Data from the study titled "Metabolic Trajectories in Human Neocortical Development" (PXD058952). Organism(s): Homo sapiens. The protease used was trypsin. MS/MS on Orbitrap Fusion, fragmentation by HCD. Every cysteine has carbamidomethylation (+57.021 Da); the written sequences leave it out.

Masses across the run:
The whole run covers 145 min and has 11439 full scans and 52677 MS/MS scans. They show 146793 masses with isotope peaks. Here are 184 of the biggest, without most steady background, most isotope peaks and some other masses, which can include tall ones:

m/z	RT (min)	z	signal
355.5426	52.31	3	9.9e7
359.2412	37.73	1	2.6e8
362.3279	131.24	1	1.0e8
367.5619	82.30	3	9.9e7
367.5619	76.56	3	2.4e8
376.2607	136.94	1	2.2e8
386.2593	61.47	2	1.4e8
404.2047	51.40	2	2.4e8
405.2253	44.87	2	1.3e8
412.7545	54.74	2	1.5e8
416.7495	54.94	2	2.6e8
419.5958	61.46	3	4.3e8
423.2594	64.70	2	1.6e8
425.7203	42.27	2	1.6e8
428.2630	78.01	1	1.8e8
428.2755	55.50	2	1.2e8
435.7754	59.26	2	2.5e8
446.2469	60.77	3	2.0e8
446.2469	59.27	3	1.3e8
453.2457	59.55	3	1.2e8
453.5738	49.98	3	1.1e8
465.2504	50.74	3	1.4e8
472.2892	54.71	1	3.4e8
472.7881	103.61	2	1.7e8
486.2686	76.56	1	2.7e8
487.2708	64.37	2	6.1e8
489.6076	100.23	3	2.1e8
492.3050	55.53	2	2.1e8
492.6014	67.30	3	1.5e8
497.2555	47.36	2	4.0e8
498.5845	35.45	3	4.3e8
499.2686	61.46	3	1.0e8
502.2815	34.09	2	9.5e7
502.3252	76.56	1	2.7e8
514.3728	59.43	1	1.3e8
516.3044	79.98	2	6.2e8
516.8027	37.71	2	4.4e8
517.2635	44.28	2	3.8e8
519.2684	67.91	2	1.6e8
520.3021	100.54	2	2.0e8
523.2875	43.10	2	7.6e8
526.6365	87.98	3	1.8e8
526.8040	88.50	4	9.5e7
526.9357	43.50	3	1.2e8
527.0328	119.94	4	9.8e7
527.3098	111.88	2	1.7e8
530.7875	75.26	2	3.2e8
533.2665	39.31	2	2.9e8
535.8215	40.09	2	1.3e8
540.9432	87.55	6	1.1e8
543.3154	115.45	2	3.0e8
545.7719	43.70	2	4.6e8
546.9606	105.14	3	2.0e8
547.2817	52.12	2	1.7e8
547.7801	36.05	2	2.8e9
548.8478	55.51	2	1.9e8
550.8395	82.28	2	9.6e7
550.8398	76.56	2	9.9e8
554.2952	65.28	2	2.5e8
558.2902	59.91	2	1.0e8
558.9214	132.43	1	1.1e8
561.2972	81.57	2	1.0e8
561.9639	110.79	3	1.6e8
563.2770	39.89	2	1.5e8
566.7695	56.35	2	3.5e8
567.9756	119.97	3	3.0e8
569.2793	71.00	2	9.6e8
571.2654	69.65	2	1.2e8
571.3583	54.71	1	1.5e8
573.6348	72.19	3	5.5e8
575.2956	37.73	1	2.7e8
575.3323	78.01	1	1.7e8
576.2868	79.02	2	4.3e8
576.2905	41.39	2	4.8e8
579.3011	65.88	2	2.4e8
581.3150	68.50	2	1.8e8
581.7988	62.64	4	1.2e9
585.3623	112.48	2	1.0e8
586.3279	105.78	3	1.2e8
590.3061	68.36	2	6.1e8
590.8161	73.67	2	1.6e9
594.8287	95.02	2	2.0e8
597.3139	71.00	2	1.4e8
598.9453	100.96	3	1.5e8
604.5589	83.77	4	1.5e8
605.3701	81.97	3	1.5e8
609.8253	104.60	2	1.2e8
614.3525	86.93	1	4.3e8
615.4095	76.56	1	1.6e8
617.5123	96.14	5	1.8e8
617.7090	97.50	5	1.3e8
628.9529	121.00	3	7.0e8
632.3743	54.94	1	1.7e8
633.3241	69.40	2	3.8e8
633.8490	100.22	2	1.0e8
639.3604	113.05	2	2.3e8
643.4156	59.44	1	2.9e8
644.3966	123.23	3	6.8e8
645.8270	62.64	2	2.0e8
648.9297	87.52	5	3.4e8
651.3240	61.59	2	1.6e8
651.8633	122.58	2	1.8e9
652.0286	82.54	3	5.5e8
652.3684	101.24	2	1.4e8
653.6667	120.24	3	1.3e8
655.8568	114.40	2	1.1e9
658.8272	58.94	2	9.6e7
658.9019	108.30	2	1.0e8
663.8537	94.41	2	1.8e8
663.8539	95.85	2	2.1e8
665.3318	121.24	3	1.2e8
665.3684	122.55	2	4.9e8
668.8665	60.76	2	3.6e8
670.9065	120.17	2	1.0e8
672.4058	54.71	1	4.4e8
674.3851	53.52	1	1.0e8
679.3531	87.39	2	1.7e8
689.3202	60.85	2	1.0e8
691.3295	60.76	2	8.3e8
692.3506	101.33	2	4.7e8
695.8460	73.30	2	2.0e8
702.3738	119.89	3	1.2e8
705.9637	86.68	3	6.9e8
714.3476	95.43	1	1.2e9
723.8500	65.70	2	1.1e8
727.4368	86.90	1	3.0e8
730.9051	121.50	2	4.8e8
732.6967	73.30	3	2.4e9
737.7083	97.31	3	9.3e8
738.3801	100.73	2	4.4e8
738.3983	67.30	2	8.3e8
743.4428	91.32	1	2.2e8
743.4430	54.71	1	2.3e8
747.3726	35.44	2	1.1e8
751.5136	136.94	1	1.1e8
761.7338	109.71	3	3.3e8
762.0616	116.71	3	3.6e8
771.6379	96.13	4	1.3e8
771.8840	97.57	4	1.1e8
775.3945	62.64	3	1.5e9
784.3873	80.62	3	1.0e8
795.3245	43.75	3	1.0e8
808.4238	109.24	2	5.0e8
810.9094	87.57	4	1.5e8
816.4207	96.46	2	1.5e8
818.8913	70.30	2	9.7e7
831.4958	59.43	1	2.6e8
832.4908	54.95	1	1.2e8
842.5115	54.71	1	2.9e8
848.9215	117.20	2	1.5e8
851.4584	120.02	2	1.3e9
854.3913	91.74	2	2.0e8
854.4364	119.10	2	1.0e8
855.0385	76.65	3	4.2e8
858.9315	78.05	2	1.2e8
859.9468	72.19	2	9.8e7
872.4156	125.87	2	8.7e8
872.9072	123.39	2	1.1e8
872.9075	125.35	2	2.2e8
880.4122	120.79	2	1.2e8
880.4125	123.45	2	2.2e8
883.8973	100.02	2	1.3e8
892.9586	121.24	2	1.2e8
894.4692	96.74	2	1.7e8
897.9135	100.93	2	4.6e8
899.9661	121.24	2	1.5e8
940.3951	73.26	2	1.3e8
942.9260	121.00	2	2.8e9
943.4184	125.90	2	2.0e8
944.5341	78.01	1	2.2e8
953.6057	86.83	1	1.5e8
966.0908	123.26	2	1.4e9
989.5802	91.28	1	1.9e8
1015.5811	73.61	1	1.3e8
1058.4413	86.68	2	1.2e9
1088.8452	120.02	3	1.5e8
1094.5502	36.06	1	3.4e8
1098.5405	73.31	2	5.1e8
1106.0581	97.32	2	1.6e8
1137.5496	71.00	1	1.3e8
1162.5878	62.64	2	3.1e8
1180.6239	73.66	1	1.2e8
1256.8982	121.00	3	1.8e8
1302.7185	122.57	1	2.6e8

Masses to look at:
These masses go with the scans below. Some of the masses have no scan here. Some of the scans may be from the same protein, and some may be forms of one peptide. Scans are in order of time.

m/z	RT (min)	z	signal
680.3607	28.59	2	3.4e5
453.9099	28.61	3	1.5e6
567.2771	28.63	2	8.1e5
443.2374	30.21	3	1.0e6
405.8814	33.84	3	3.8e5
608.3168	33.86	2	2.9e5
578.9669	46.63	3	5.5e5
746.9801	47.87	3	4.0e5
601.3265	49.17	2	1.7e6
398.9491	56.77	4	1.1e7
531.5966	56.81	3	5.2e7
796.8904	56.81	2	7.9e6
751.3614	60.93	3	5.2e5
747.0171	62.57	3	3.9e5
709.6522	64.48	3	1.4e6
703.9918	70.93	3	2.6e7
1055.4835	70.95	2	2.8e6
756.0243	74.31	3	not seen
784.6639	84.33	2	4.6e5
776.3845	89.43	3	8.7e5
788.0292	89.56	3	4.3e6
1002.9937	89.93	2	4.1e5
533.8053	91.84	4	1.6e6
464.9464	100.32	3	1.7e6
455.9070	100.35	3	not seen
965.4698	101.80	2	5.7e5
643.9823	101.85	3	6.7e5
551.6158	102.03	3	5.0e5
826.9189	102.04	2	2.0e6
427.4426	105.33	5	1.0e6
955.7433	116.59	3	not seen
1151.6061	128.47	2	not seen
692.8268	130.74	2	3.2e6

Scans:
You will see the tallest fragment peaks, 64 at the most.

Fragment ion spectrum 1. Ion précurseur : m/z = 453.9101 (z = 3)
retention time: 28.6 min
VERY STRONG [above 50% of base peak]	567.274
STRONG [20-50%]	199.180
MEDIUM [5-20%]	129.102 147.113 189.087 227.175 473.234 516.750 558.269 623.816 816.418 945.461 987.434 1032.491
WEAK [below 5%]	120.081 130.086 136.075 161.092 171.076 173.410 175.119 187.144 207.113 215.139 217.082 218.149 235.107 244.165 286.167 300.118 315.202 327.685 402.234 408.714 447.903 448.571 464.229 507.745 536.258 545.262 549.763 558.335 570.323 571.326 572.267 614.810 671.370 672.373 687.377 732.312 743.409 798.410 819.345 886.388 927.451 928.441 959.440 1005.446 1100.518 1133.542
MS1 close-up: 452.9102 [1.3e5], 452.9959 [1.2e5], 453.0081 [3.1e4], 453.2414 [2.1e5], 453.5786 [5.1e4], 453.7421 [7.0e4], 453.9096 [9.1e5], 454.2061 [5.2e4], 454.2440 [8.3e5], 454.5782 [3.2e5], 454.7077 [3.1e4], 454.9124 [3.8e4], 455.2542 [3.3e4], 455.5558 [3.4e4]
Rank 1: LITSEEERSPAK
Posterior probability: 0.99
Protein: TP53-binding protein 1 (TP53BP1, Q12888)
Annotation: {"129.102": "y1-H2O", "130.086": "y1-NH3", "147.113": "y1", "161.092": "TS-CO internal", "171.076": "TS-H2O internal", "187.144": "IT-CO internal", "189.087": "TS internal", "199.180": "a2", "215.139": "IT internal", "217.082": "SE internal", "218.149": "y2", "227.175": "b2", "315.202": "y3", "402.234": "y4", "408.714": "y7^2", "447.903": "parent-H2O^3", "464.229": "y8-H2O^2", "473.234": "y8^2", "507.745": "y9-H2O^2", "516.750": "y9^2", "558.269": "y10-H2O^2", "558.335": "y5", "567.274": "y10^2", "614.810": "y11-H2O^2", "623.816": "y11^2", "687.377": "y6", "798.410": "y7-H2O", "816.418": "y7", "927.451": "y8-H2O", "928.441": "y8-NH3", "945.461": "y8", "1032.491": "y9", "1133.542": "y10"}

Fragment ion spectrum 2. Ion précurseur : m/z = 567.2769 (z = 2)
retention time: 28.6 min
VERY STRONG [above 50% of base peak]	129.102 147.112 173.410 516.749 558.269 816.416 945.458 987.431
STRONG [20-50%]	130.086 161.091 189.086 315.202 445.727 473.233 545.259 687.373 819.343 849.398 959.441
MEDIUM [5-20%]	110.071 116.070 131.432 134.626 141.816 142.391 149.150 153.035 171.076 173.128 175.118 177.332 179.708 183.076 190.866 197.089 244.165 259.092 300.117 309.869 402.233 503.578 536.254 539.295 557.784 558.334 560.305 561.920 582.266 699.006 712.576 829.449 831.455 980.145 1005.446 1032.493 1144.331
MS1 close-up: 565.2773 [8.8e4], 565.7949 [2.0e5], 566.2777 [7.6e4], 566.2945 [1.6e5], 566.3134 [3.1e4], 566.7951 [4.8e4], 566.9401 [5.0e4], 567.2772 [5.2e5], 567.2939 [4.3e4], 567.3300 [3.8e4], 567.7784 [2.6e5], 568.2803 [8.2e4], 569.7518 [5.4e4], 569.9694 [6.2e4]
Relative to scan 1, the neutral mass is about 226.17 Da lighter. The two peak together, so the shorter may have broken off the longer in the ion source. The peaks in common include that scan's y4, y5, y6, y7, y8, y8^2, y9 and y9^2.
Rank 1: TSEEERSPAK
Posterior probability: 0.99
Protein: TP53-binding protein 1 (TP53BP1, Q12888)
Annotation: {"129.102": "y1-H2O", "130.086": "y1-NH3", "147.112": "y1", "161.091": "a2", "171.076": "b2-H2O", "189.086": "b2", "259.092": "EE internal", "300.117": "b3-H2O", "315.202": "y3", "402.233": "y4", "473.233": "y8^2", "516.749": "y9^2", "558.269": "parent-H2O^2", "558.334": "y5", "687.373": "y6", "816.416": "y7", "819.343": "b7", "945.458": "y8", "959.441": "a9", "987.431": "b9", "1032.493": "y9"}

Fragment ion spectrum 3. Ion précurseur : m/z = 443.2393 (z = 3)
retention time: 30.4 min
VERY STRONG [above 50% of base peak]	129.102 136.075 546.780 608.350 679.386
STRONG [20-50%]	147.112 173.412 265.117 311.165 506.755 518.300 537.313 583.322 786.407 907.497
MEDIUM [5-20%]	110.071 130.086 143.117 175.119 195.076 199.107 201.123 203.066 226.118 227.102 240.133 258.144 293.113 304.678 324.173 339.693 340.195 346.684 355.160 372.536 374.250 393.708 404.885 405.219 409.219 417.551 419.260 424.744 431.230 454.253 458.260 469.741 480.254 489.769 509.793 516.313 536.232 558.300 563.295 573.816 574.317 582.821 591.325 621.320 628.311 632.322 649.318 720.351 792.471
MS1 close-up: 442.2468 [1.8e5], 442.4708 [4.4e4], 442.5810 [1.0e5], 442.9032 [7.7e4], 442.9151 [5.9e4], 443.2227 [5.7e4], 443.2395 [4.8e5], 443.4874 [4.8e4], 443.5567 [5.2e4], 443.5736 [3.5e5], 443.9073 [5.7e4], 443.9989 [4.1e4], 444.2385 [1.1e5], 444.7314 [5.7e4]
Rank 1: YEKDIAAYRAK
Posterior probability: 0.99
Protein: High mobility group protein B1 (HMGB1, P09429) (or a close relative)
Annotation: {"129.102": "y1-H2O", "130.086": "y1-NH3", "136.075": "imm(Y)", "147.112": "y1", "201.123": "y2-NH3", "240.133": "EK-H2O internal", "258.144": "EK internal", "265.117": "a2", "293.113": "b2", "304.678": "y5^2", "340.195": "y6^2", "374.250": "y3", "454.253": "y8^2", "518.300": "y9^2", "536.232": "b4", "537.313": "y4", "546.780": "b9-H2O^2", "573.816": "y10-H2O^2", "574.317": "y10-H2O^2 M+1", "582.821": "y10^2", "591.325": "y5-NH3", "608.350": "y5", "621.320": "a5", "649.318": "b5", "679.386": "y6", "720.351": "b6", "792.471": "y7", "907.497": "y8"}

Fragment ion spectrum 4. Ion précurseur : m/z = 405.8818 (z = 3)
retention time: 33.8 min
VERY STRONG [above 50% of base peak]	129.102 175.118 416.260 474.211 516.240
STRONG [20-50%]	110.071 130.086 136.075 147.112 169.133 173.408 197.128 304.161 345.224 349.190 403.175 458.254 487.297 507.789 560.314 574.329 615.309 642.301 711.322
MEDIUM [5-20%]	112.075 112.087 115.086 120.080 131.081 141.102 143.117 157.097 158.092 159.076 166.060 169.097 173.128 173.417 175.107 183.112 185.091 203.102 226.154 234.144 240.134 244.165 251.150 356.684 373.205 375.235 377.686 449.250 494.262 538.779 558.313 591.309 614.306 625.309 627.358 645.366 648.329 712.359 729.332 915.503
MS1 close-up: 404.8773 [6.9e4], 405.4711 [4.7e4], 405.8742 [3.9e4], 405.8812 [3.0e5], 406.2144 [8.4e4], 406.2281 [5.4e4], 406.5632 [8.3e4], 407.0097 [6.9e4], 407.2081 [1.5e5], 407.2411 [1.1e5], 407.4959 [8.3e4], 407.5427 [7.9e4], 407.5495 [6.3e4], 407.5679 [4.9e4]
Rank 1: RMDAPASAAAVR
Posterior probability: 0.99
Protein: Aflatoxin B1 aldehyde reductase member 2 (AKR7A2, O43488)
Annotation: {"112.087": "imm(R-NH3)", "158.092": "y1-NH3", "175.118": "y1", "240.134": "APA internal", "345.224": "y3", "403.175": "b3", "416.260": "y4", "474.211": "b4", "487.297": "y5", "574.329": "y6", "614.306": "a6", "627.358": "y7-H2O", "642.301": "b6", "645.366": "y7", "711.322": "b7-H2O", "729.332": "b7"}

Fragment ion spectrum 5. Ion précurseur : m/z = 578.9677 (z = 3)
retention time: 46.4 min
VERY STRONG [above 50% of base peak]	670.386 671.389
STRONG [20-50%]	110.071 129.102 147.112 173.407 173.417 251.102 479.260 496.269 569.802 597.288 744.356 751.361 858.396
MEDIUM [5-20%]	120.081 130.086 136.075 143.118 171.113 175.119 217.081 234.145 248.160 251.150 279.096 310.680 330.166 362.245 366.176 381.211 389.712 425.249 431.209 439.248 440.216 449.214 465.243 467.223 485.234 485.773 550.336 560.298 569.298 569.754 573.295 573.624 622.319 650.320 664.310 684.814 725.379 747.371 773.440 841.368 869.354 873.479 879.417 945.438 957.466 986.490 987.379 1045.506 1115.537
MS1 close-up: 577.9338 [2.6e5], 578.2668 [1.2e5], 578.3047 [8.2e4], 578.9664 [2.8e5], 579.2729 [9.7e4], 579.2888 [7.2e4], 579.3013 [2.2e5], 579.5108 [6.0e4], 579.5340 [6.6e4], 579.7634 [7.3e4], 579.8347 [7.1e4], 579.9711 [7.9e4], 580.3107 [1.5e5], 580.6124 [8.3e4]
Rank 1: K[+14.0157]KHPDASVNFSEFSK
Posterior probability: 0.65
Competing matches: KK[+14.0157]HPDASVNFSEFSK, probability 0.25
Localization is not certain.
Protein: High mobility group protein B1 (HMGB1, P09429)
Annotation, taking the likeliest candidate: {"110.071": "imm(H)", "120.081": "imm(F)", "129.102": "y1-H2O", "130.086": "y1-NH3", "147.112": "y1", "234.145": "y2", "310.680": "b5^2", "381.211": "y3", "389.712": "b7^2", "439.248": "b8^2", "496.269": "b9^2", "569.802": "b10^2", "597.288": "y5", "664.310": "y12^2", "744.356": "y6", "841.368": "y7-NH3", "858.396": "y7", "957.466": "y8", "1115.537": "y10"}

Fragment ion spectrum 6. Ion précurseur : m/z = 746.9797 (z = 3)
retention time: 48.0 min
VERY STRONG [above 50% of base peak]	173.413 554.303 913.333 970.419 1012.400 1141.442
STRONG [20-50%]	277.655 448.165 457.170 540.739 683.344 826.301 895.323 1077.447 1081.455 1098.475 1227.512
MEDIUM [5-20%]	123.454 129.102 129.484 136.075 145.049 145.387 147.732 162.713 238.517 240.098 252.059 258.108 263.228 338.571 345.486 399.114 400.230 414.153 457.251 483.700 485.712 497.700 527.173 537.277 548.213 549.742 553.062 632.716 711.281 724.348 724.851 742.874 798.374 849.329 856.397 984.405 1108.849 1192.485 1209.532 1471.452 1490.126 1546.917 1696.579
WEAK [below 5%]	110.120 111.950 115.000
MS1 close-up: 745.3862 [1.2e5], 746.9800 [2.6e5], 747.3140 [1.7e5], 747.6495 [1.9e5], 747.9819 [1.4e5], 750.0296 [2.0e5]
Rank 1: M[+15.9949]REDYDSVEQDGDEPGPQR
Posterior probability: 0.99
Protein: RNA-binding protein 8A (RBM8A, Q9Y5S9)
Annotation: {"136.075": "imm(Y)", "240.098": "EQ-H2O internal", "258.108": "EQ internal", "277.655": "y5^2", "400.230": "y3", "448.165": "b7-H2O^2", "457.170": "b7^2", "457.251": "y4", "485.712": "y9^2", "497.700": "b8-H2O^2", "537.277": "y5-NH3", "540.739": "y10-H2O^2", "548.213": "b4", "549.742": "y10^2", "554.303": "y5", "683.344": "y6", "711.281": "b5", "798.374": "y7", "826.301": "b6", "849.329": "b7-CH4SO", "895.323": "b7-H2O", "913.333": "b7", "970.419": "y9", "984.405": "a8", "1012.400": "b8", "1077.447": "b9-CH4SO", "1081.455": "y10-NH3", "1098.475": "y10", "1141.442": "b9", "1227.512": "y11"}

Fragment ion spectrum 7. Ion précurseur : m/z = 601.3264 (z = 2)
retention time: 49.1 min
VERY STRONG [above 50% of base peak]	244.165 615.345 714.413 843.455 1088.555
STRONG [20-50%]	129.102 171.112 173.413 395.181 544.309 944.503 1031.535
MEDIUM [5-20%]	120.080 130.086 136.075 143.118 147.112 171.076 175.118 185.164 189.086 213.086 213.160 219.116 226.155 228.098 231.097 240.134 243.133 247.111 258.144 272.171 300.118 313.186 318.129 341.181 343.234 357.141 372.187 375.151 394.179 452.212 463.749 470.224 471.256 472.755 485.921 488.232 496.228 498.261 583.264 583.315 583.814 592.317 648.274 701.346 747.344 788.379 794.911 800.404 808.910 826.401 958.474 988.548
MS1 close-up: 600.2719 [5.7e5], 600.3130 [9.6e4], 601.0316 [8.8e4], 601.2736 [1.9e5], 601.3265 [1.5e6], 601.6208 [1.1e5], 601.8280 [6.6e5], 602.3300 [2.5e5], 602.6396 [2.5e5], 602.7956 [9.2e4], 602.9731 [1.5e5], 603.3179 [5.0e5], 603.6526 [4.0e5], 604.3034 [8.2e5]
Rank 1: LGSTEVASNVPK
Posterior probability: 0.99
Protein: YTH domain-containing family protein 2 (YTHDF2, Q9Y5A9)
Annotation: {"129.102": "y1-H2O", "130.086": "y1-NH3", "143.118": "a2", "147.112": "y1", "171.076": "ST-H2O internal", "171.112": "b2", "189.086": "ST internal", "213.086": "TE-H2O internal", "226.155": "y2-H2O", "231.097": "TE internal", "240.134": "b3-H2O", "244.165": "y2", "258.144": "b3", "300.118": "STE-H2O internal", "318.129": "STE internal", "341.181": "b4-H2O", "343.234": "y3", "372.187": "VASN internal", "375.151": "GSTE internal", "463.749": "y9-H2O^2", "470.224": "b5-H2O", "472.755": "y9^2", "488.232": "b5", "544.309": "y5", "592.317": "parent-H2O^2", "615.345": "y6", "714.413": "y7", "843.455": "y8", "944.503": "y9", "958.474": "b10", "1031.535": "y10", "1088.555": "y11"}

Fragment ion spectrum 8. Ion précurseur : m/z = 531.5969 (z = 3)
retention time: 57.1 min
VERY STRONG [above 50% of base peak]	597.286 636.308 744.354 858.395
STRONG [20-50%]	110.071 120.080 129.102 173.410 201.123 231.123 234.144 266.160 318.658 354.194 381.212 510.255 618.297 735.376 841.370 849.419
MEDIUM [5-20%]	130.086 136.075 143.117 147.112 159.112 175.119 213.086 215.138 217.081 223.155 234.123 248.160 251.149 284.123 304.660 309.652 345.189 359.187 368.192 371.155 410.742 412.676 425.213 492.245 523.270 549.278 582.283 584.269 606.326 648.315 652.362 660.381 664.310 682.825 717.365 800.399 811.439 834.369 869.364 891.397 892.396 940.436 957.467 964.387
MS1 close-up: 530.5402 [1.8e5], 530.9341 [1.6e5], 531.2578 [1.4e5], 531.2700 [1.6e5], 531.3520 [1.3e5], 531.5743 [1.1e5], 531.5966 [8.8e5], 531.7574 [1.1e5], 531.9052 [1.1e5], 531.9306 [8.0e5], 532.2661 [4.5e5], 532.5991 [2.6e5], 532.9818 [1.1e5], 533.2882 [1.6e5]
Rank 1: KHPDASVNFSEFSK
Posterior probability: 0.99
Protein: High mobility group protein B1 (HMGB1, P09429)
Annotation: {"110.071": "imm(H)", "120.080": "imm(F)", "129.102": "y1-H2O", "130.086": "y1-NH3", "147.112": "y1", "213.086": "PD internal", "217.081": "SE internal", "234.144": "y2", "266.160": "b2", "284.123": "PDA internal", "309.652": "b6-H2O^2", "318.658": "b6^2", "359.187": "b7-H2O^2", "368.192": "b7^2", "371.155": "PDAS internal", "381.212": "y3", "425.213": "b8^2", "492.245": "y4-H2O", "510.255": "y4", "549.278": "b5", "584.269": "PDASVN internal", "597.286": "y5", "618.297": "b6-H2O", "636.308": "b6", "664.310": "y12^2", "717.365": "b7-H2O", "735.376": "b7", "744.354": "y6", "841.370": "y7-NH3", "849.419": "b8", "858.395": "y7", "940.436": "y8-NH3", "957.467": "y8"}

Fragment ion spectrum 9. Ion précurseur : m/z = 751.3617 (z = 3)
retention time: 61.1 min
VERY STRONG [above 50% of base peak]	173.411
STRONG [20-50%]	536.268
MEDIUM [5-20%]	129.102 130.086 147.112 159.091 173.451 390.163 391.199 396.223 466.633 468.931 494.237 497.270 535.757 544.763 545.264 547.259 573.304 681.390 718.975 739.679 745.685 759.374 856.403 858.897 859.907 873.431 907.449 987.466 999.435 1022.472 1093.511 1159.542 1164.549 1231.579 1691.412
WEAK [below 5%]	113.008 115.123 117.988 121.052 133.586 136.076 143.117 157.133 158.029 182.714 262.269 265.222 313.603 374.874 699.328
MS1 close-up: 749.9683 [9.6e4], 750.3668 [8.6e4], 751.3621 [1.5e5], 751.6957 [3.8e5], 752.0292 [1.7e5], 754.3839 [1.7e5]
Rank 1: K[+14.0157]LGEMWNNTAADDKQPYEK
Posterior probability: 0.80
Competing matches: KLGE[+14.0157]MWNNTAADDKQPYEK, probability 0.05
Localization is not certain.
Protein: High mobility group protein B1 (HMGB1, P09429)
Annotation, taking the likeliest candidate: {"115.123": "a1", "129.102": "y1-H2O", "130.086": "y1-NH3", "136.076": "imm(Y)", "147.112": "y1", "159.091": "imm(W)", "390.163": "PYE internal", "494.237": "b8^2", "535.757": "b9-H2O^2", "536.268": "y4", "544.763": "b9^2", "545.264": "b9^2 M+1", "547.259": "y9^2", "573.304": "b5", "745.685": "parent-NH3^3", "856.403": "b7-NH3", "858.897": "b15^2", "873.431": "b7", "907.449": "y7", "987.466": "b8", "1022.472": "y8", "1093.511": "y9", "1159.542": "b10", "1164.549": "y10"}

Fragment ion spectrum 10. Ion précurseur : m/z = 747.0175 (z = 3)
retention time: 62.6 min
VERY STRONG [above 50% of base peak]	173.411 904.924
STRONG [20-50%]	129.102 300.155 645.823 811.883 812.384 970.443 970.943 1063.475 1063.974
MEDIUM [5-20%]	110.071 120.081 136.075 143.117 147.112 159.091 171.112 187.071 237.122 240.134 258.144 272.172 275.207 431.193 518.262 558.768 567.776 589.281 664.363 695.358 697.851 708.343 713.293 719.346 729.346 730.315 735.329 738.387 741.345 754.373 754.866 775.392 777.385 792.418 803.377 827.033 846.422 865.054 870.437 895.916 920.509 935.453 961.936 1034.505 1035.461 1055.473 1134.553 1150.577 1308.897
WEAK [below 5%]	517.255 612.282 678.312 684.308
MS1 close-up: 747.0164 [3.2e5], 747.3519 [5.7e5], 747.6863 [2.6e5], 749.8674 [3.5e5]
Rank 1: LGEMWNN[+0.9840]TAADDKQPYEKK
Posterior probability: 0.50
Competing matches: LGEMWN[+0.9840]NTAADDKQPYEKK, probability 0.40
Localization is not certain.
Protein: High mobility group protein B1 (HMGB1, P09429)
Annotation, taking the likeliest candidate: {"129.102": "y1-H2O", "136.075": "imm(Y)", "143.117": "a2", "147.112": "y1", "159.091": "imm(W)", "171.112": "b2", "275.207": "y2", "300.155": "b3", "431.193": "b4", "518.262": "PYEK internal", "664.363": "y5", "741.345": "parent-NH3^3", "754.866": "y13^2", "775.392": "y6-NH3", "792.418": "y6", "803.377": "y14-NH3^2", "811.883": "y14^2", "812.384": "y14^2 M+1", "895.916": "y15-H2O^2", "904.924": "y15^2", "920.509": "y7", "961.936": "y16-NH3^2", "970.443": "y16^2", "970.943": "y16^2 M+1", "1063.475": "y18^2", "1063.974": "y18^2 M+1", "1150.577": "y9"}

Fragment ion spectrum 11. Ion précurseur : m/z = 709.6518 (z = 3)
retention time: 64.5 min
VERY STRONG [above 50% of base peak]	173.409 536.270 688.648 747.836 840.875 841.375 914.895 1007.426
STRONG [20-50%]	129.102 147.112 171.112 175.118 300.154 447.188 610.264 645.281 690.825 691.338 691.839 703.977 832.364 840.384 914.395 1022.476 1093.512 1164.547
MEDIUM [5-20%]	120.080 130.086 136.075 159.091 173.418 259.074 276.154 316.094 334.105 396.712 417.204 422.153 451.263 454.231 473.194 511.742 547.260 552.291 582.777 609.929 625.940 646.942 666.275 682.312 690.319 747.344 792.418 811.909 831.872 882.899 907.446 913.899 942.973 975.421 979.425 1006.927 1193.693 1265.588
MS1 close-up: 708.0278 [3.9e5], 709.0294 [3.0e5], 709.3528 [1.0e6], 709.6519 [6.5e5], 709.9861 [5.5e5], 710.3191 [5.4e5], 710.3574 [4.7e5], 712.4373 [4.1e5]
Rank 1: LGEM[+15.9949]WN[+0.9840]NTAADDKQPYEK
Posterior probability: 0.70
Competing matches: LGEM[+15.9949]WNN[+0.9840]TAADDKQPYEK, probability 0.30
Localization is not certain.
Protein: High mobility group protein B1 (HMGB1, P09429)
Annotation, taking the likeliest candidate: {"129.102": "y1-H2O", "130.086": "y1-NH3", "136.075": "imm(Y)", "147.112": "y1", "159.091": "imm(W)", "171.112": "b2", "276.154": "y2", "300.154": "b3", "316.094": "GEM[+15.9949]-H2O internal", "334.105": "GEM[+15.9949] internal", "396.712": "y6^2", "447.188": "b4", "454.231": "y7^2", "511.742": "y8^2", "536.270": "y4", "547.260": "y9^2", "582.777": "y10^2", "609.929": "y15^3", "690.319": "y12^2", "690.825": "y12^2 M+1", "703.977": "parent-NH3^3", "747.836": "y13^2", "792.418": "y6", "831.872": "y14-H2O^2", "832.364": "y14-NH3^2", "840.875": "y14^2", "841.375": "y14^2 M+1", "907.446": "y7", "914.395": "y15^2", "914.895": "y15^2 M+1", "975.421": "y17-CH4SO^2", "1007.426": "y17^2", "1022.476": "y8", "1093.512": "y9", "1164.547": "y10", "1265.588": "y11"}

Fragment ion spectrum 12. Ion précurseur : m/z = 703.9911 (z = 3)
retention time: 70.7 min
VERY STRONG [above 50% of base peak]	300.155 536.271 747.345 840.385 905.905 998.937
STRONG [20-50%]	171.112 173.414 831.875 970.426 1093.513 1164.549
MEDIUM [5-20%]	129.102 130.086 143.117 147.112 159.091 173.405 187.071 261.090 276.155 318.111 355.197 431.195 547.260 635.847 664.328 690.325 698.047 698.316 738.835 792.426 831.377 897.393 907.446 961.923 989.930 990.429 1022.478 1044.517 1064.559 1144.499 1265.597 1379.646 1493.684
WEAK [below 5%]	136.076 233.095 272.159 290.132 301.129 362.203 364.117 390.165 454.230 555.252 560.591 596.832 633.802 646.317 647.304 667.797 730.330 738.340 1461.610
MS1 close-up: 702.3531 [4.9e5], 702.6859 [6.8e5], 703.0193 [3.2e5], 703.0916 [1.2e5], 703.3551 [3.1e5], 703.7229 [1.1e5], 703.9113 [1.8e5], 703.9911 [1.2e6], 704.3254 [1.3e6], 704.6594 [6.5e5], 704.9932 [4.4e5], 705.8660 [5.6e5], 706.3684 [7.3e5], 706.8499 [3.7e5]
Rank 1: LGEMWNNTAADDKQPYEK
Posterior probability: 0.99
Protein: High mobility group protein B1 (HMGB1, P09429)
Annotation: {"129.102": "y1-H2O", "130.086": "y1-NH3", "136.076": "imm(Y)", "143.117": "a2", "147.112": "y1", "159.091": "imm(W)", "171.112": "b2", "187.071": "GE internal", "233.095": "EM-CO internal", "261.090": "EM internal", "272.159": "a3", "276.155": "y2", "300.155": "b3", "301.129": "WN internal", "318.111": "GEM internal", "390.165": "PYE internal", "431.195": "b4", "454.230": "y7^2", "536.271": "y4", "547.260": "y9^2", "646.317": "y5-H2O", "647.304": "y5-NH3", "664.328": "y5", "690.325": "y12^2", "698.316": "parent-NH3^3", "738.340": "y13-H2O^2", "738.835": "y13-NH3^2", "747.345": "y13^2", "792.426": "y6", "831.377": "y14-H2O^2", "831.875": "y14-NH3^2", "840.385": "y14^2", "897.393": "y15-NH3^2", "905.905": "y15^2", "907.446": "y7", "970.426": "y16^2", "989.930": "y17-H2O^2", "990.429": "y17-NH3^2", "998.937": "y17^2", "1022.478": "y8", "1093.513": "y9", "1164.549": "y10", "1265.597": "y11", "1379.646": "y12", "1493.684": "y13"}

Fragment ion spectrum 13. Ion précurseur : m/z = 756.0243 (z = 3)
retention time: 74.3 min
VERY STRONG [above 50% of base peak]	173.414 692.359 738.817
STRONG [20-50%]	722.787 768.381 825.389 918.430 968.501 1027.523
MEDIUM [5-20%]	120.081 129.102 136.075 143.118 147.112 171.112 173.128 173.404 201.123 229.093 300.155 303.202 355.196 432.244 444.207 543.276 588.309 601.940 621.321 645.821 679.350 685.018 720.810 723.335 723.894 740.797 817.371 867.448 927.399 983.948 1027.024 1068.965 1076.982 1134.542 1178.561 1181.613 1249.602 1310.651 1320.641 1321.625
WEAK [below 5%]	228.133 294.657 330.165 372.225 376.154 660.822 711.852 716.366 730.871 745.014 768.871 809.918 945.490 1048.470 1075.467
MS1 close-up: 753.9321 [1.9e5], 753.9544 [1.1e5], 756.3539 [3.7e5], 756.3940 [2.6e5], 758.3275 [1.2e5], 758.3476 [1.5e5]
Against scan 12, the neutral mass is about 156.10 Da heavier. Shared peaks include scan 12's b2, b3 and y1. Shifted by that mass: scan 12's y2 to 432.244 (y3 here), y4 to 692.359 (y5 here), y8 to 1178.561 (y9 here), y9 to 1249.602 (y10 here), y10 to 1320.641 (y11 here).
Rank 1: LGEMWNNTAADDKQPYEK[+27.9949]K
Posterior probability: 0.90
Protein: High mobility group protein B1 (HMGB1, P09429)
Annotation: {"129.102": "y1-H2O", "136.075": "imm(Y)", "143.118": "a2", "147.112": "y1", "171.112": "b2", "300.155": "b3", "303.202": "y2", "432.244": "y3", "660.822": "y11^2", "692.359": "y5", "825.389": "y14^2", "918.430": "y15^2", "983.948": "y16^2", "1048.470": "y17^2", "1076.982": "y18^2", "1178.561": "y9", "1249.602": "y10", "1320.641": "y11"}

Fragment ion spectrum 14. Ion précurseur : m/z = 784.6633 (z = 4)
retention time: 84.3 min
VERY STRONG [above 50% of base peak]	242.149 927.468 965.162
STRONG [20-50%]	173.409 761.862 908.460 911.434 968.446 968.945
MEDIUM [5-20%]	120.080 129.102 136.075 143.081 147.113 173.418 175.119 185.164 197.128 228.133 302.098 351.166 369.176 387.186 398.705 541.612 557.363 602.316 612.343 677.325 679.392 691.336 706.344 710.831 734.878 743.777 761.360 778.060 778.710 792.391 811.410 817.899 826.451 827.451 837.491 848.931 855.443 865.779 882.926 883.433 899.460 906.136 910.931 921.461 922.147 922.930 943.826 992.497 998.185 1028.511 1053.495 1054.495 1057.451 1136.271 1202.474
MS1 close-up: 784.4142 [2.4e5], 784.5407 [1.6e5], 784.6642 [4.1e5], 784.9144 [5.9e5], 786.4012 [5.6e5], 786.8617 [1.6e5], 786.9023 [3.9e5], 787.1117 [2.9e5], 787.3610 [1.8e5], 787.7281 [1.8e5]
Rank 1: AAVLGEN[+0.9840]GRVLAGQTLDINM[+15.9949]AGEPKPDRPK via the M+1 peak
Posterior probability: 0.75
Competing matches: AAVLGENGRVLAGQ[+0.9840]TLDINM[+15.9949]AGEPKPDRPK via the M+1 peak, probability 0.15
Protein: RNA-binding protein Raly (RALY, Q9UKM9)
Annotation, taking the likeliest candidate: {"129.102": "y1-H2O", "143.081": "b2", "147.113": "y1", "242.149": "b3", "302.098": "GEN[+0.9840] internal", "612.343": "y5", "734.878": "y13^2", "792.391": "y14^2", "837.491": "y7", "848.931": "y15^2", "899.460": "y16^2", "908.460": "y25^3", "927.468": "y26^3", "965.162": "y27^3", "998.185": "y28^3"}

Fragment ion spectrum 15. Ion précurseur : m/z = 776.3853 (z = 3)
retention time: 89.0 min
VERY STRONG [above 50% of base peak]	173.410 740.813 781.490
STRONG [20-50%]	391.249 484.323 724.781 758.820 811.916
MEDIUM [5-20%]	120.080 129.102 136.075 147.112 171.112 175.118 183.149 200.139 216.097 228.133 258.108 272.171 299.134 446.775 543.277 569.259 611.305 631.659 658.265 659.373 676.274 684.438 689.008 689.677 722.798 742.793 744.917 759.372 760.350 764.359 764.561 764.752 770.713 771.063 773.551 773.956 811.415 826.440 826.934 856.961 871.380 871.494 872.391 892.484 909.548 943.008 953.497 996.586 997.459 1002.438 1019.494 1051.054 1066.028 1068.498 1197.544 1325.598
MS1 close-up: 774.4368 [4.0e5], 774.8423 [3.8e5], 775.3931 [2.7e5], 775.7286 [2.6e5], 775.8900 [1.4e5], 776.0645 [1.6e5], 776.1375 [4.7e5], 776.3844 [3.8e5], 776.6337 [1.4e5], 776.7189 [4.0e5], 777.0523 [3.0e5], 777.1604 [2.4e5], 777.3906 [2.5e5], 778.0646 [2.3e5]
Rank 1: SGTAETEPVEQDSSQPSLPLVR
Posterior probability: 0.90
Protein: TP53-binding protein 1 (TP53BP1, Q12888)
Annotation: {"175.118": "y1", "299.134": "b4-H2O", "391.249": "y7^2", "484.323": "y4", "658.265": "b7-H2O", "676.274": "b7", "684.438": "y6", "770.713": "parent-NH3^3", "781.490": "y7", "826.440": "y15^2", "872.391": "b9", "909.548": "y8", "996.586": "y9"}

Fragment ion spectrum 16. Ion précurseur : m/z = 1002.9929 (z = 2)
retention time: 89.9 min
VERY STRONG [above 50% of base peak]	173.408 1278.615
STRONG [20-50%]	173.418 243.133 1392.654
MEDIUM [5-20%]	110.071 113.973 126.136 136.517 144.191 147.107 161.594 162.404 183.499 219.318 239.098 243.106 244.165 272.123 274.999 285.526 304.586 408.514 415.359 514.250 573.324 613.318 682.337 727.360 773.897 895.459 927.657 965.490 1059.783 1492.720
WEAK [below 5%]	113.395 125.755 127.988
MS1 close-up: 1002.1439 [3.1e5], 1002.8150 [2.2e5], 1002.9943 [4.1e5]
Rank 1: IEVGDVNPSETQYISEPK
Posterior probability: 0.90
Protein: Ubiquitin carboxyl-terminal hydrolase 48 (USP48, Q86UV5)
Annotation: {"243.133": "b2", "244.165": "y2", "272.123": "VGD internal", "514.250": "b5", "573.324": "y5", "613.318": "b6", "727.360": "b7", "965.490": "y8", "1278.615": "y11", "1392.654": "y12"}

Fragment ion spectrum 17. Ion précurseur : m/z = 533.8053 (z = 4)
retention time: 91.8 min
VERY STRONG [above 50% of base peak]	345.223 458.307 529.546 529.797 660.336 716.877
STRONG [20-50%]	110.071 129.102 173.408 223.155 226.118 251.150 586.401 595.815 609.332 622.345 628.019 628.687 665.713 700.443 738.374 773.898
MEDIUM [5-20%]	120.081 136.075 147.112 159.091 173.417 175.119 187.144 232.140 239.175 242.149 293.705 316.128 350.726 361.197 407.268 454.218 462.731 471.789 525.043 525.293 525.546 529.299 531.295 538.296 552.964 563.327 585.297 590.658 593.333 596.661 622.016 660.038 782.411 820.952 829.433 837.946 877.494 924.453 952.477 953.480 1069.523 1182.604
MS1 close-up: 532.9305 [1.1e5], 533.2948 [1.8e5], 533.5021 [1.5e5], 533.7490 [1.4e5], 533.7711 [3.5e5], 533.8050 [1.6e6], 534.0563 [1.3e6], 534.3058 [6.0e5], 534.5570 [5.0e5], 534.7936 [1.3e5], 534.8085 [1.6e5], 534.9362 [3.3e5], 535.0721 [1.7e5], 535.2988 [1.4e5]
Rank 1: HLQLAIRNDEELNKLLGR
Posterior probability: 0.99
Protein: Histone H2A type 1-B/E (H2AC4, P04908) (or a close relative)
Annotation: {"110.071": "imm(H)", "175.119": "y1", "223.155": "a2", "232.140": "y2", "242.149": "LQ internal", "251.150": "b2", "293.705": "y5^2", "345.223": "y3", "350.726": "y6^2", "361.197": "b3-H2O", "407.268": "y7^2", "458.307": "y4", "471.789": "y8^2", "529.299": "parent-H2O^4", "529.546": "parent-NH3^4", "529.797": "parent-NH3^4 M+1", "531.295": "b9^2", "563.327": "b5", "586.401": "y5", "595.815": "b10^2", "596.661": "b15^3", "628.019": "y16^3", "660.336": "b11^2", "665.713": "y17^3", "700.443": "y6", "716.877": "b12^2", "773.898": "b13^2", "820.952": "y14^2", "829.433": "b14-NH3^2", "837.946": "b14^2", "877.494": "y15^2"}

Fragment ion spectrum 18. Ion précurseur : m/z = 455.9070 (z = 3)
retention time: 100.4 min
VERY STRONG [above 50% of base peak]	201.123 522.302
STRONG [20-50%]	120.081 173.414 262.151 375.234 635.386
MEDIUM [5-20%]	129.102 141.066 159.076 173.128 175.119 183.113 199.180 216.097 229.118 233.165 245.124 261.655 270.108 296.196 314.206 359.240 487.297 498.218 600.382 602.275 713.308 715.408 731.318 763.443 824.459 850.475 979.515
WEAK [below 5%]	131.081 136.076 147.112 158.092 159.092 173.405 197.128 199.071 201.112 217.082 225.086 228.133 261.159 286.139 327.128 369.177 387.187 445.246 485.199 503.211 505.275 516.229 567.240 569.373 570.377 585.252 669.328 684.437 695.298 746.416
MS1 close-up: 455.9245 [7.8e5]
Rank 1: DLGTESQIFISR
Posterior probability: 0.99
Protein: Rab GDP dissociation inhibitor beta (GDI2, P50395)
Annotation: {"120.081": "imm(F)", "131.081": "GT-CO internal", "141.066": "GT-H2O internal", "158.092": "y1-NH3", "159.076": "GT internal", "175.119": "y1", "199.071": "ES-H2O internal", "201.123": "a2", "216.097": "SQ internal", "217.082": "ES internal", "229.118": "b2", "233.165": "IF-CO internal", "245.124": "y2-NH3", "261.159": "IF internal", "261.655": "y4^2", "262.151": "y2", "286.139": "b3", "369.177": "b4-H2O", "375.234": "y3", "387.187": "b4", "498.218": "b5-H2O", "505.275": "y4-NH3", "516.229": "b5", "522.302": "y4", "585.252": "b6-H2O", "635.386": "y5", "713.308": "b7-H2O", "731.318": "b7", "746.416": "y6-NH3", "763.443": "y6", "850.475": "y7", "979.515": "y8"}

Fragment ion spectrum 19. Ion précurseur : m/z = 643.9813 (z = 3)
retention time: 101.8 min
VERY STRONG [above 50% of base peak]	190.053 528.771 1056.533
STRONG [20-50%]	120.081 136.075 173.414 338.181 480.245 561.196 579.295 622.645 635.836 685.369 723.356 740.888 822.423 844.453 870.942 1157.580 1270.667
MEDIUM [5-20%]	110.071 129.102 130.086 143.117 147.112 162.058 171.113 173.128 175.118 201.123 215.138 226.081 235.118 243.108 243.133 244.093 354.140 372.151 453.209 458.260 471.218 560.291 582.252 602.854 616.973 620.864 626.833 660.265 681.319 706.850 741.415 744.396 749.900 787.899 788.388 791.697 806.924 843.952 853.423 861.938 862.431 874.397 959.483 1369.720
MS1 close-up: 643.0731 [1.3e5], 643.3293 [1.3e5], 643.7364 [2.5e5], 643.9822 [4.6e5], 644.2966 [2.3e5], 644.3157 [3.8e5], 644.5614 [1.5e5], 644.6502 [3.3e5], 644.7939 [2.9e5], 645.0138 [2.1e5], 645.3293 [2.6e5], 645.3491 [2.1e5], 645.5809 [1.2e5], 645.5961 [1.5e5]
Rank 1: [+42.0106]-M[+15.9949]ENQVLTPHVYWAQR
Posterior probability: 0.99
Protein: Very-long-chain (3R)-3-hydroxyacyl-CoA dehydratase 3 (HACD3, Q9P035)
Annotation: {"110.071": "imm(H)", "136.075": "imm(Y)", "162.058": "a1", "175.118": "y1", "190.053": "b1", "215.138": "LT internal", "226.081": "EN-H2O internal", "235.118": "PH internal", "243.108": "NQ internal", "244.093": "EN internal", "354.140": "ENQ-H2O internal", "372.151": "ENQ internal", "471.218": "ENQV internal", "480.245": "y7^2", "528.771": "y8^2", "560.291": "y4", "561.196": "b4", "579.295": "y9^2", "622.645": "parent-CH4SO^3", "626.833": "y10-H2O^2", "635.836": "y10^2", "660.265": "b5", "685.369": "y11^2", "723.356": "y5", "740.888": "y12-NH3^2", "822.423": "y6", "861.938": "y14-H2O^2", "862.431": "y14-NH3^2", "870.942": "y14^2", "874.397": "b7", "959.483": "y7", "1056.533": "y8", "1157.580": "y9", "1270.667": "y10"}

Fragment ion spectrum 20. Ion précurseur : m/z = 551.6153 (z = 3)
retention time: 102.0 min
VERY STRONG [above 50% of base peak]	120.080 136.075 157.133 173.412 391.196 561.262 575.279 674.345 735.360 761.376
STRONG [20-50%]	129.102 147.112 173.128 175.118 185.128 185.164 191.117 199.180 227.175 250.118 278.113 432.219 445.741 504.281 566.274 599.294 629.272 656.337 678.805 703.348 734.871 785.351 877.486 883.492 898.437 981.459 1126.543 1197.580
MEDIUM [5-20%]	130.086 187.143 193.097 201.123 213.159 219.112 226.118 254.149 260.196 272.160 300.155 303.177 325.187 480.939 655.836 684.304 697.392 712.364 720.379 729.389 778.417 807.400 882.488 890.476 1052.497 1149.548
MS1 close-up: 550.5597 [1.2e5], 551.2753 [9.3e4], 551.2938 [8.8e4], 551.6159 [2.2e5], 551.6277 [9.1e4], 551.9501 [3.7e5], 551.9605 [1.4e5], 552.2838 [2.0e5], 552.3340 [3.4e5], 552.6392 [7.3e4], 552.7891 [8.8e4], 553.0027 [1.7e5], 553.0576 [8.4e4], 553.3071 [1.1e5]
Rank 1: NYLLPAGYSLEEQR
Posterior probability: 0.99
Protein: TP53-binding protein 1 (TP53BP1, Q12888)
Annotation: {"136.075": "imm(Y)", "175.118": "y1", "226.118": "PAG internal", "250.118": "a2", "278.113": "b2", "303.177": "y2", "391.196": "b3", "432.219": "y3", "504.281": "b4", "561.262": "y4", "566.274": "y10-H2O^2", "575.279": "y10^2", "656.337": "y5-H2O", "674.345": "y5", "712.364": "b7-NH3", "729.389": "b7", "761.376": "y6", "981.459": "y8", "1052.497": "y9", "1149.548": "y10"}
Probably co-isolated: ALSAIADLLTNEHER (3+, m/z 551.63): b2 185.128, b3 272.160, y5 684.304, y6 785.351, y7 898.437, y9 1126.543, y10 1197.580

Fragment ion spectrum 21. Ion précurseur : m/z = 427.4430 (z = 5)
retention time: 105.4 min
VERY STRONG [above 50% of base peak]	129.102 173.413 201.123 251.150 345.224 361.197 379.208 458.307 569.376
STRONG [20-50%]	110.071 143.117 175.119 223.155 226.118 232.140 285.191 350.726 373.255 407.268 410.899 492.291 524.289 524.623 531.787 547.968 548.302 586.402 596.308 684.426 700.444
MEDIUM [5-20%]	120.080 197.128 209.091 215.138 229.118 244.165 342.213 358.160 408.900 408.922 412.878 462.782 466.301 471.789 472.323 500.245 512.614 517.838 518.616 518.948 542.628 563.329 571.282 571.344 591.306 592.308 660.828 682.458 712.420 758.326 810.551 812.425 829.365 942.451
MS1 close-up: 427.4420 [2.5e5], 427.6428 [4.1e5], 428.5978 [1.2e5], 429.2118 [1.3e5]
Relative to scan 17, the neutral mass is about 0.99 Da heavier. Recurring here: that scan's y2, y3, y4, y5, y6, y6^2, y7^2 and y8^2. Moved by the same mass, divided by the ion's charge: scan 17's b9^2 to 531.787, b10^2 to 596.308, b11^2 to 660.828.
Rank 1: HLQLAIRN[+0.9840]DEELNKLLGR
Posterior probability: 0.95
Protein: Histone H2A type 1-B/E (H2AC4, P04908) (or a close relative)
Annotation: {"110.071": "imm(H)", "175.119": "y1", "223.155": "a2", "232.140": "y2", "251.150": "b2", "285.191": "y5-NH3^2", "342.213": "y6-NH3^2", "345.224": "y3", "350.726": "y6^2", "361.197": "b3-H2O", "379.208": "b3", "407.268": "y7^2", "458.307": "y4", "462.782": "y8-H2O^2", "471.789": "y8^2", "492.291": "b4", "500.245": "IRN[+0.9840]D internal", "524.289": "y13^3", "524.623": "y13^3 M+1", "531.787": "b9^2", "547.968": "y14^3", "548.302": "y14^3 M+1", "563.329": "b5", "569.376": "y5-NH3", "586.402": "y5", "596.308": "b10^2", "660.828": "b11^2", "700.444": "y6"}

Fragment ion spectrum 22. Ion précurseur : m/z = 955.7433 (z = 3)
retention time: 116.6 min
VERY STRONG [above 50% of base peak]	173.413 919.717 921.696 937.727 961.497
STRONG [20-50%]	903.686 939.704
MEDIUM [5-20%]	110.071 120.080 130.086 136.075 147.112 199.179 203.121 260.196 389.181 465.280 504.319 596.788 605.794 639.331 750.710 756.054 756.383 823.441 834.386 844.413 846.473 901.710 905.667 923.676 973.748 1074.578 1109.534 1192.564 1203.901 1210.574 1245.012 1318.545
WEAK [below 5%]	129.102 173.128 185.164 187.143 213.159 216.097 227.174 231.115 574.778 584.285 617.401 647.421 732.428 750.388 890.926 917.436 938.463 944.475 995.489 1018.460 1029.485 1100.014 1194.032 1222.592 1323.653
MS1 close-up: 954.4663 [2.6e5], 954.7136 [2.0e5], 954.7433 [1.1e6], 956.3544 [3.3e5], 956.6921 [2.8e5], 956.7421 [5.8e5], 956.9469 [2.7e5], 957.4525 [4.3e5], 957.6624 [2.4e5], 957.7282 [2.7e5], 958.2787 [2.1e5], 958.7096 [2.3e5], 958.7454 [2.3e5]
Rank 1: YDGESDKEQFDDDQKVCCGFFFK via the M+1 peak
Posterior probability: 0.45
Protein: Calmodulin-regulated spectrin-associated protein 2 (CAMSAP2, Q08AD1), if the peptide is right
Annotation: {"120.080": "imm(F)", "129.102": "y1-H2O", "130.086": "y1-NH3", "136.075": "imm(Y)", "147.112": "y1", "596.788": "y9^2", "1192.564": "y9"}

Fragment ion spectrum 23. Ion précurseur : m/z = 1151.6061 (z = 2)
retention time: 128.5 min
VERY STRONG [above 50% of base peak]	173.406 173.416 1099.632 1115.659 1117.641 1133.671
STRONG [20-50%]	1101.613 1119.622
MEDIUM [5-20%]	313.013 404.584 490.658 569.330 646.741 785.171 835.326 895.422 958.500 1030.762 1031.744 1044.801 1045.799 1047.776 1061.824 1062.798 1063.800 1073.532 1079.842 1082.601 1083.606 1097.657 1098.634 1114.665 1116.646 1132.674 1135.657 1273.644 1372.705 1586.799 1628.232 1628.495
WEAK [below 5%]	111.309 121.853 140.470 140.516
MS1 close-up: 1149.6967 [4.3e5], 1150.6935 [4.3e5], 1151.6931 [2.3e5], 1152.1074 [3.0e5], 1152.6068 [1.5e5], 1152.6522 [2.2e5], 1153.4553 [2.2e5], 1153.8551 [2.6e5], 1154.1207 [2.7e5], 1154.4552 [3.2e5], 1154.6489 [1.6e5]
Rank 1: DIALGVFDVVVTDPSCPASVLK
Posterior probability: 0.90
Protein: TP53-binding protein 1 (TP53BP1, Q12888)
Annotation: {"569.330": "b6", "958.500": "y9", "1073.532": "y10", "1273.644": "y12", "1372.705": "y13", "1586.799": "y15"}

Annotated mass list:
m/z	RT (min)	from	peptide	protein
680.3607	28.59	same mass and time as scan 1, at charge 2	LITSEEERSPAK	TP53BP1
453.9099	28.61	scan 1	LITSEEERSPAK	TP53BP1
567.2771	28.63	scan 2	TSEEERSPAK	TP53BP1
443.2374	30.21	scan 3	YEKDIAAYRAK	HMGB1 (or a close relative)
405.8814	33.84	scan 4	RMDAPASAAAVR	AKR7A2
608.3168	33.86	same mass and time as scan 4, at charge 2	RMDAPASAAAVR	AKR7A2
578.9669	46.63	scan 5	K[+14.0157]KHPDASVNFSEFSK (site uncertain)	HMGB1
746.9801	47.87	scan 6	M[+15.9949]REDYDSVEQDGDEPGPQR	RBM8A
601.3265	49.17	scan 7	LGSTEVASNVPK	YTHDF2
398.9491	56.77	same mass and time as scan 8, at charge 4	KHPDASVNFSEFSK	HMGB1
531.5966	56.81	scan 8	KHPDASVNFSEFSK	HMGB1
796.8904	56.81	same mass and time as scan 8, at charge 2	KHPDASVNFSEFSK	HMGB1
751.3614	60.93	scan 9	K[+14.0157]LGEMWNNTAADDKQPYEK (site uncertain)	HMGB1
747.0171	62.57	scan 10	LGEMWNN[+0.9840]TAADDKQPYEKK (site uncertain)	HMGB1
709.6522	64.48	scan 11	LGEM[+15.9949]WN[+0.9840]NTAADDKQPYEK (site uncertain)	HMGB1
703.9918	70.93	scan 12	LGEMWNNTAADDKQPYEK	HMGB1
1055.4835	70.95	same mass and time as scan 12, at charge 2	LGEMWNNTAADDKQPYEK	HMGB1
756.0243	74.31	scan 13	LGEMWNNTAADDKQPYEK[+27.9949]K	HMGB1
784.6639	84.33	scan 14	AAVLGEN[+0.9840]GRVLAGQTLDINM[+15.9949]AGEPKPDRPK via the M+1 peak (uncertain)	RALY
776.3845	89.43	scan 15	SGTAETEPVEQDSSQPSLPLVR	TP53BP1
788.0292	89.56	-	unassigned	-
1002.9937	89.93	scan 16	IEVGDVNPSETQYISEPK	USP48
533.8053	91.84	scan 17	HLQLAIRNDEELNKLLGR	H2AC4 (or a close relative)
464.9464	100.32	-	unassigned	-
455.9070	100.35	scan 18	DLGTESQIFISR	GDI2
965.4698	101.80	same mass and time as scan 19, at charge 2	[+42.0106]-M[+15.9949]ENQVLTPHVYWAQR	HACD3
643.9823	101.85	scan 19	[+42.0106]-M[+15.9949]ENQVLTPHVYWAQR	HACD3
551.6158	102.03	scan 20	NYLLPAGYSLEEQR	TP53BP1
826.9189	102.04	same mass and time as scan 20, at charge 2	NYLLPAGYSLEEQR	TP53BP1
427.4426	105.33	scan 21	HLQLAIRN[+0.9840]DEELNKLLGR	H2AC4 (or a close relative)
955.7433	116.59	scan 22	YDGESDKEQFDDDQKVCCGFFFK via the M+1 peak (only a guess)	CAMSAP2, if the peptide is right
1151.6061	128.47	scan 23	DIALGVFDVVVTDPSCPASVLK	TP53BP1
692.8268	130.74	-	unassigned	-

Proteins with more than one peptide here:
- Scans 1, 2, 15, 20 and 23: 5 peptides of TP53-binding protein 1 (TP53BP1, Q12888). These scans cover residues 818-839, 1670-1681, 1845-1858 and 1911-1932 of its 1972 residues.
- Scans 3, 5, 8, 9, 10, 11, 12 and 13: 6 peptides of High mobility group protein B1 (HMGB1, P09429). These scans cover residues 29-43, 128-147 and 155-165 of its 215 residues. 1 of the peptides could also come from a close relative.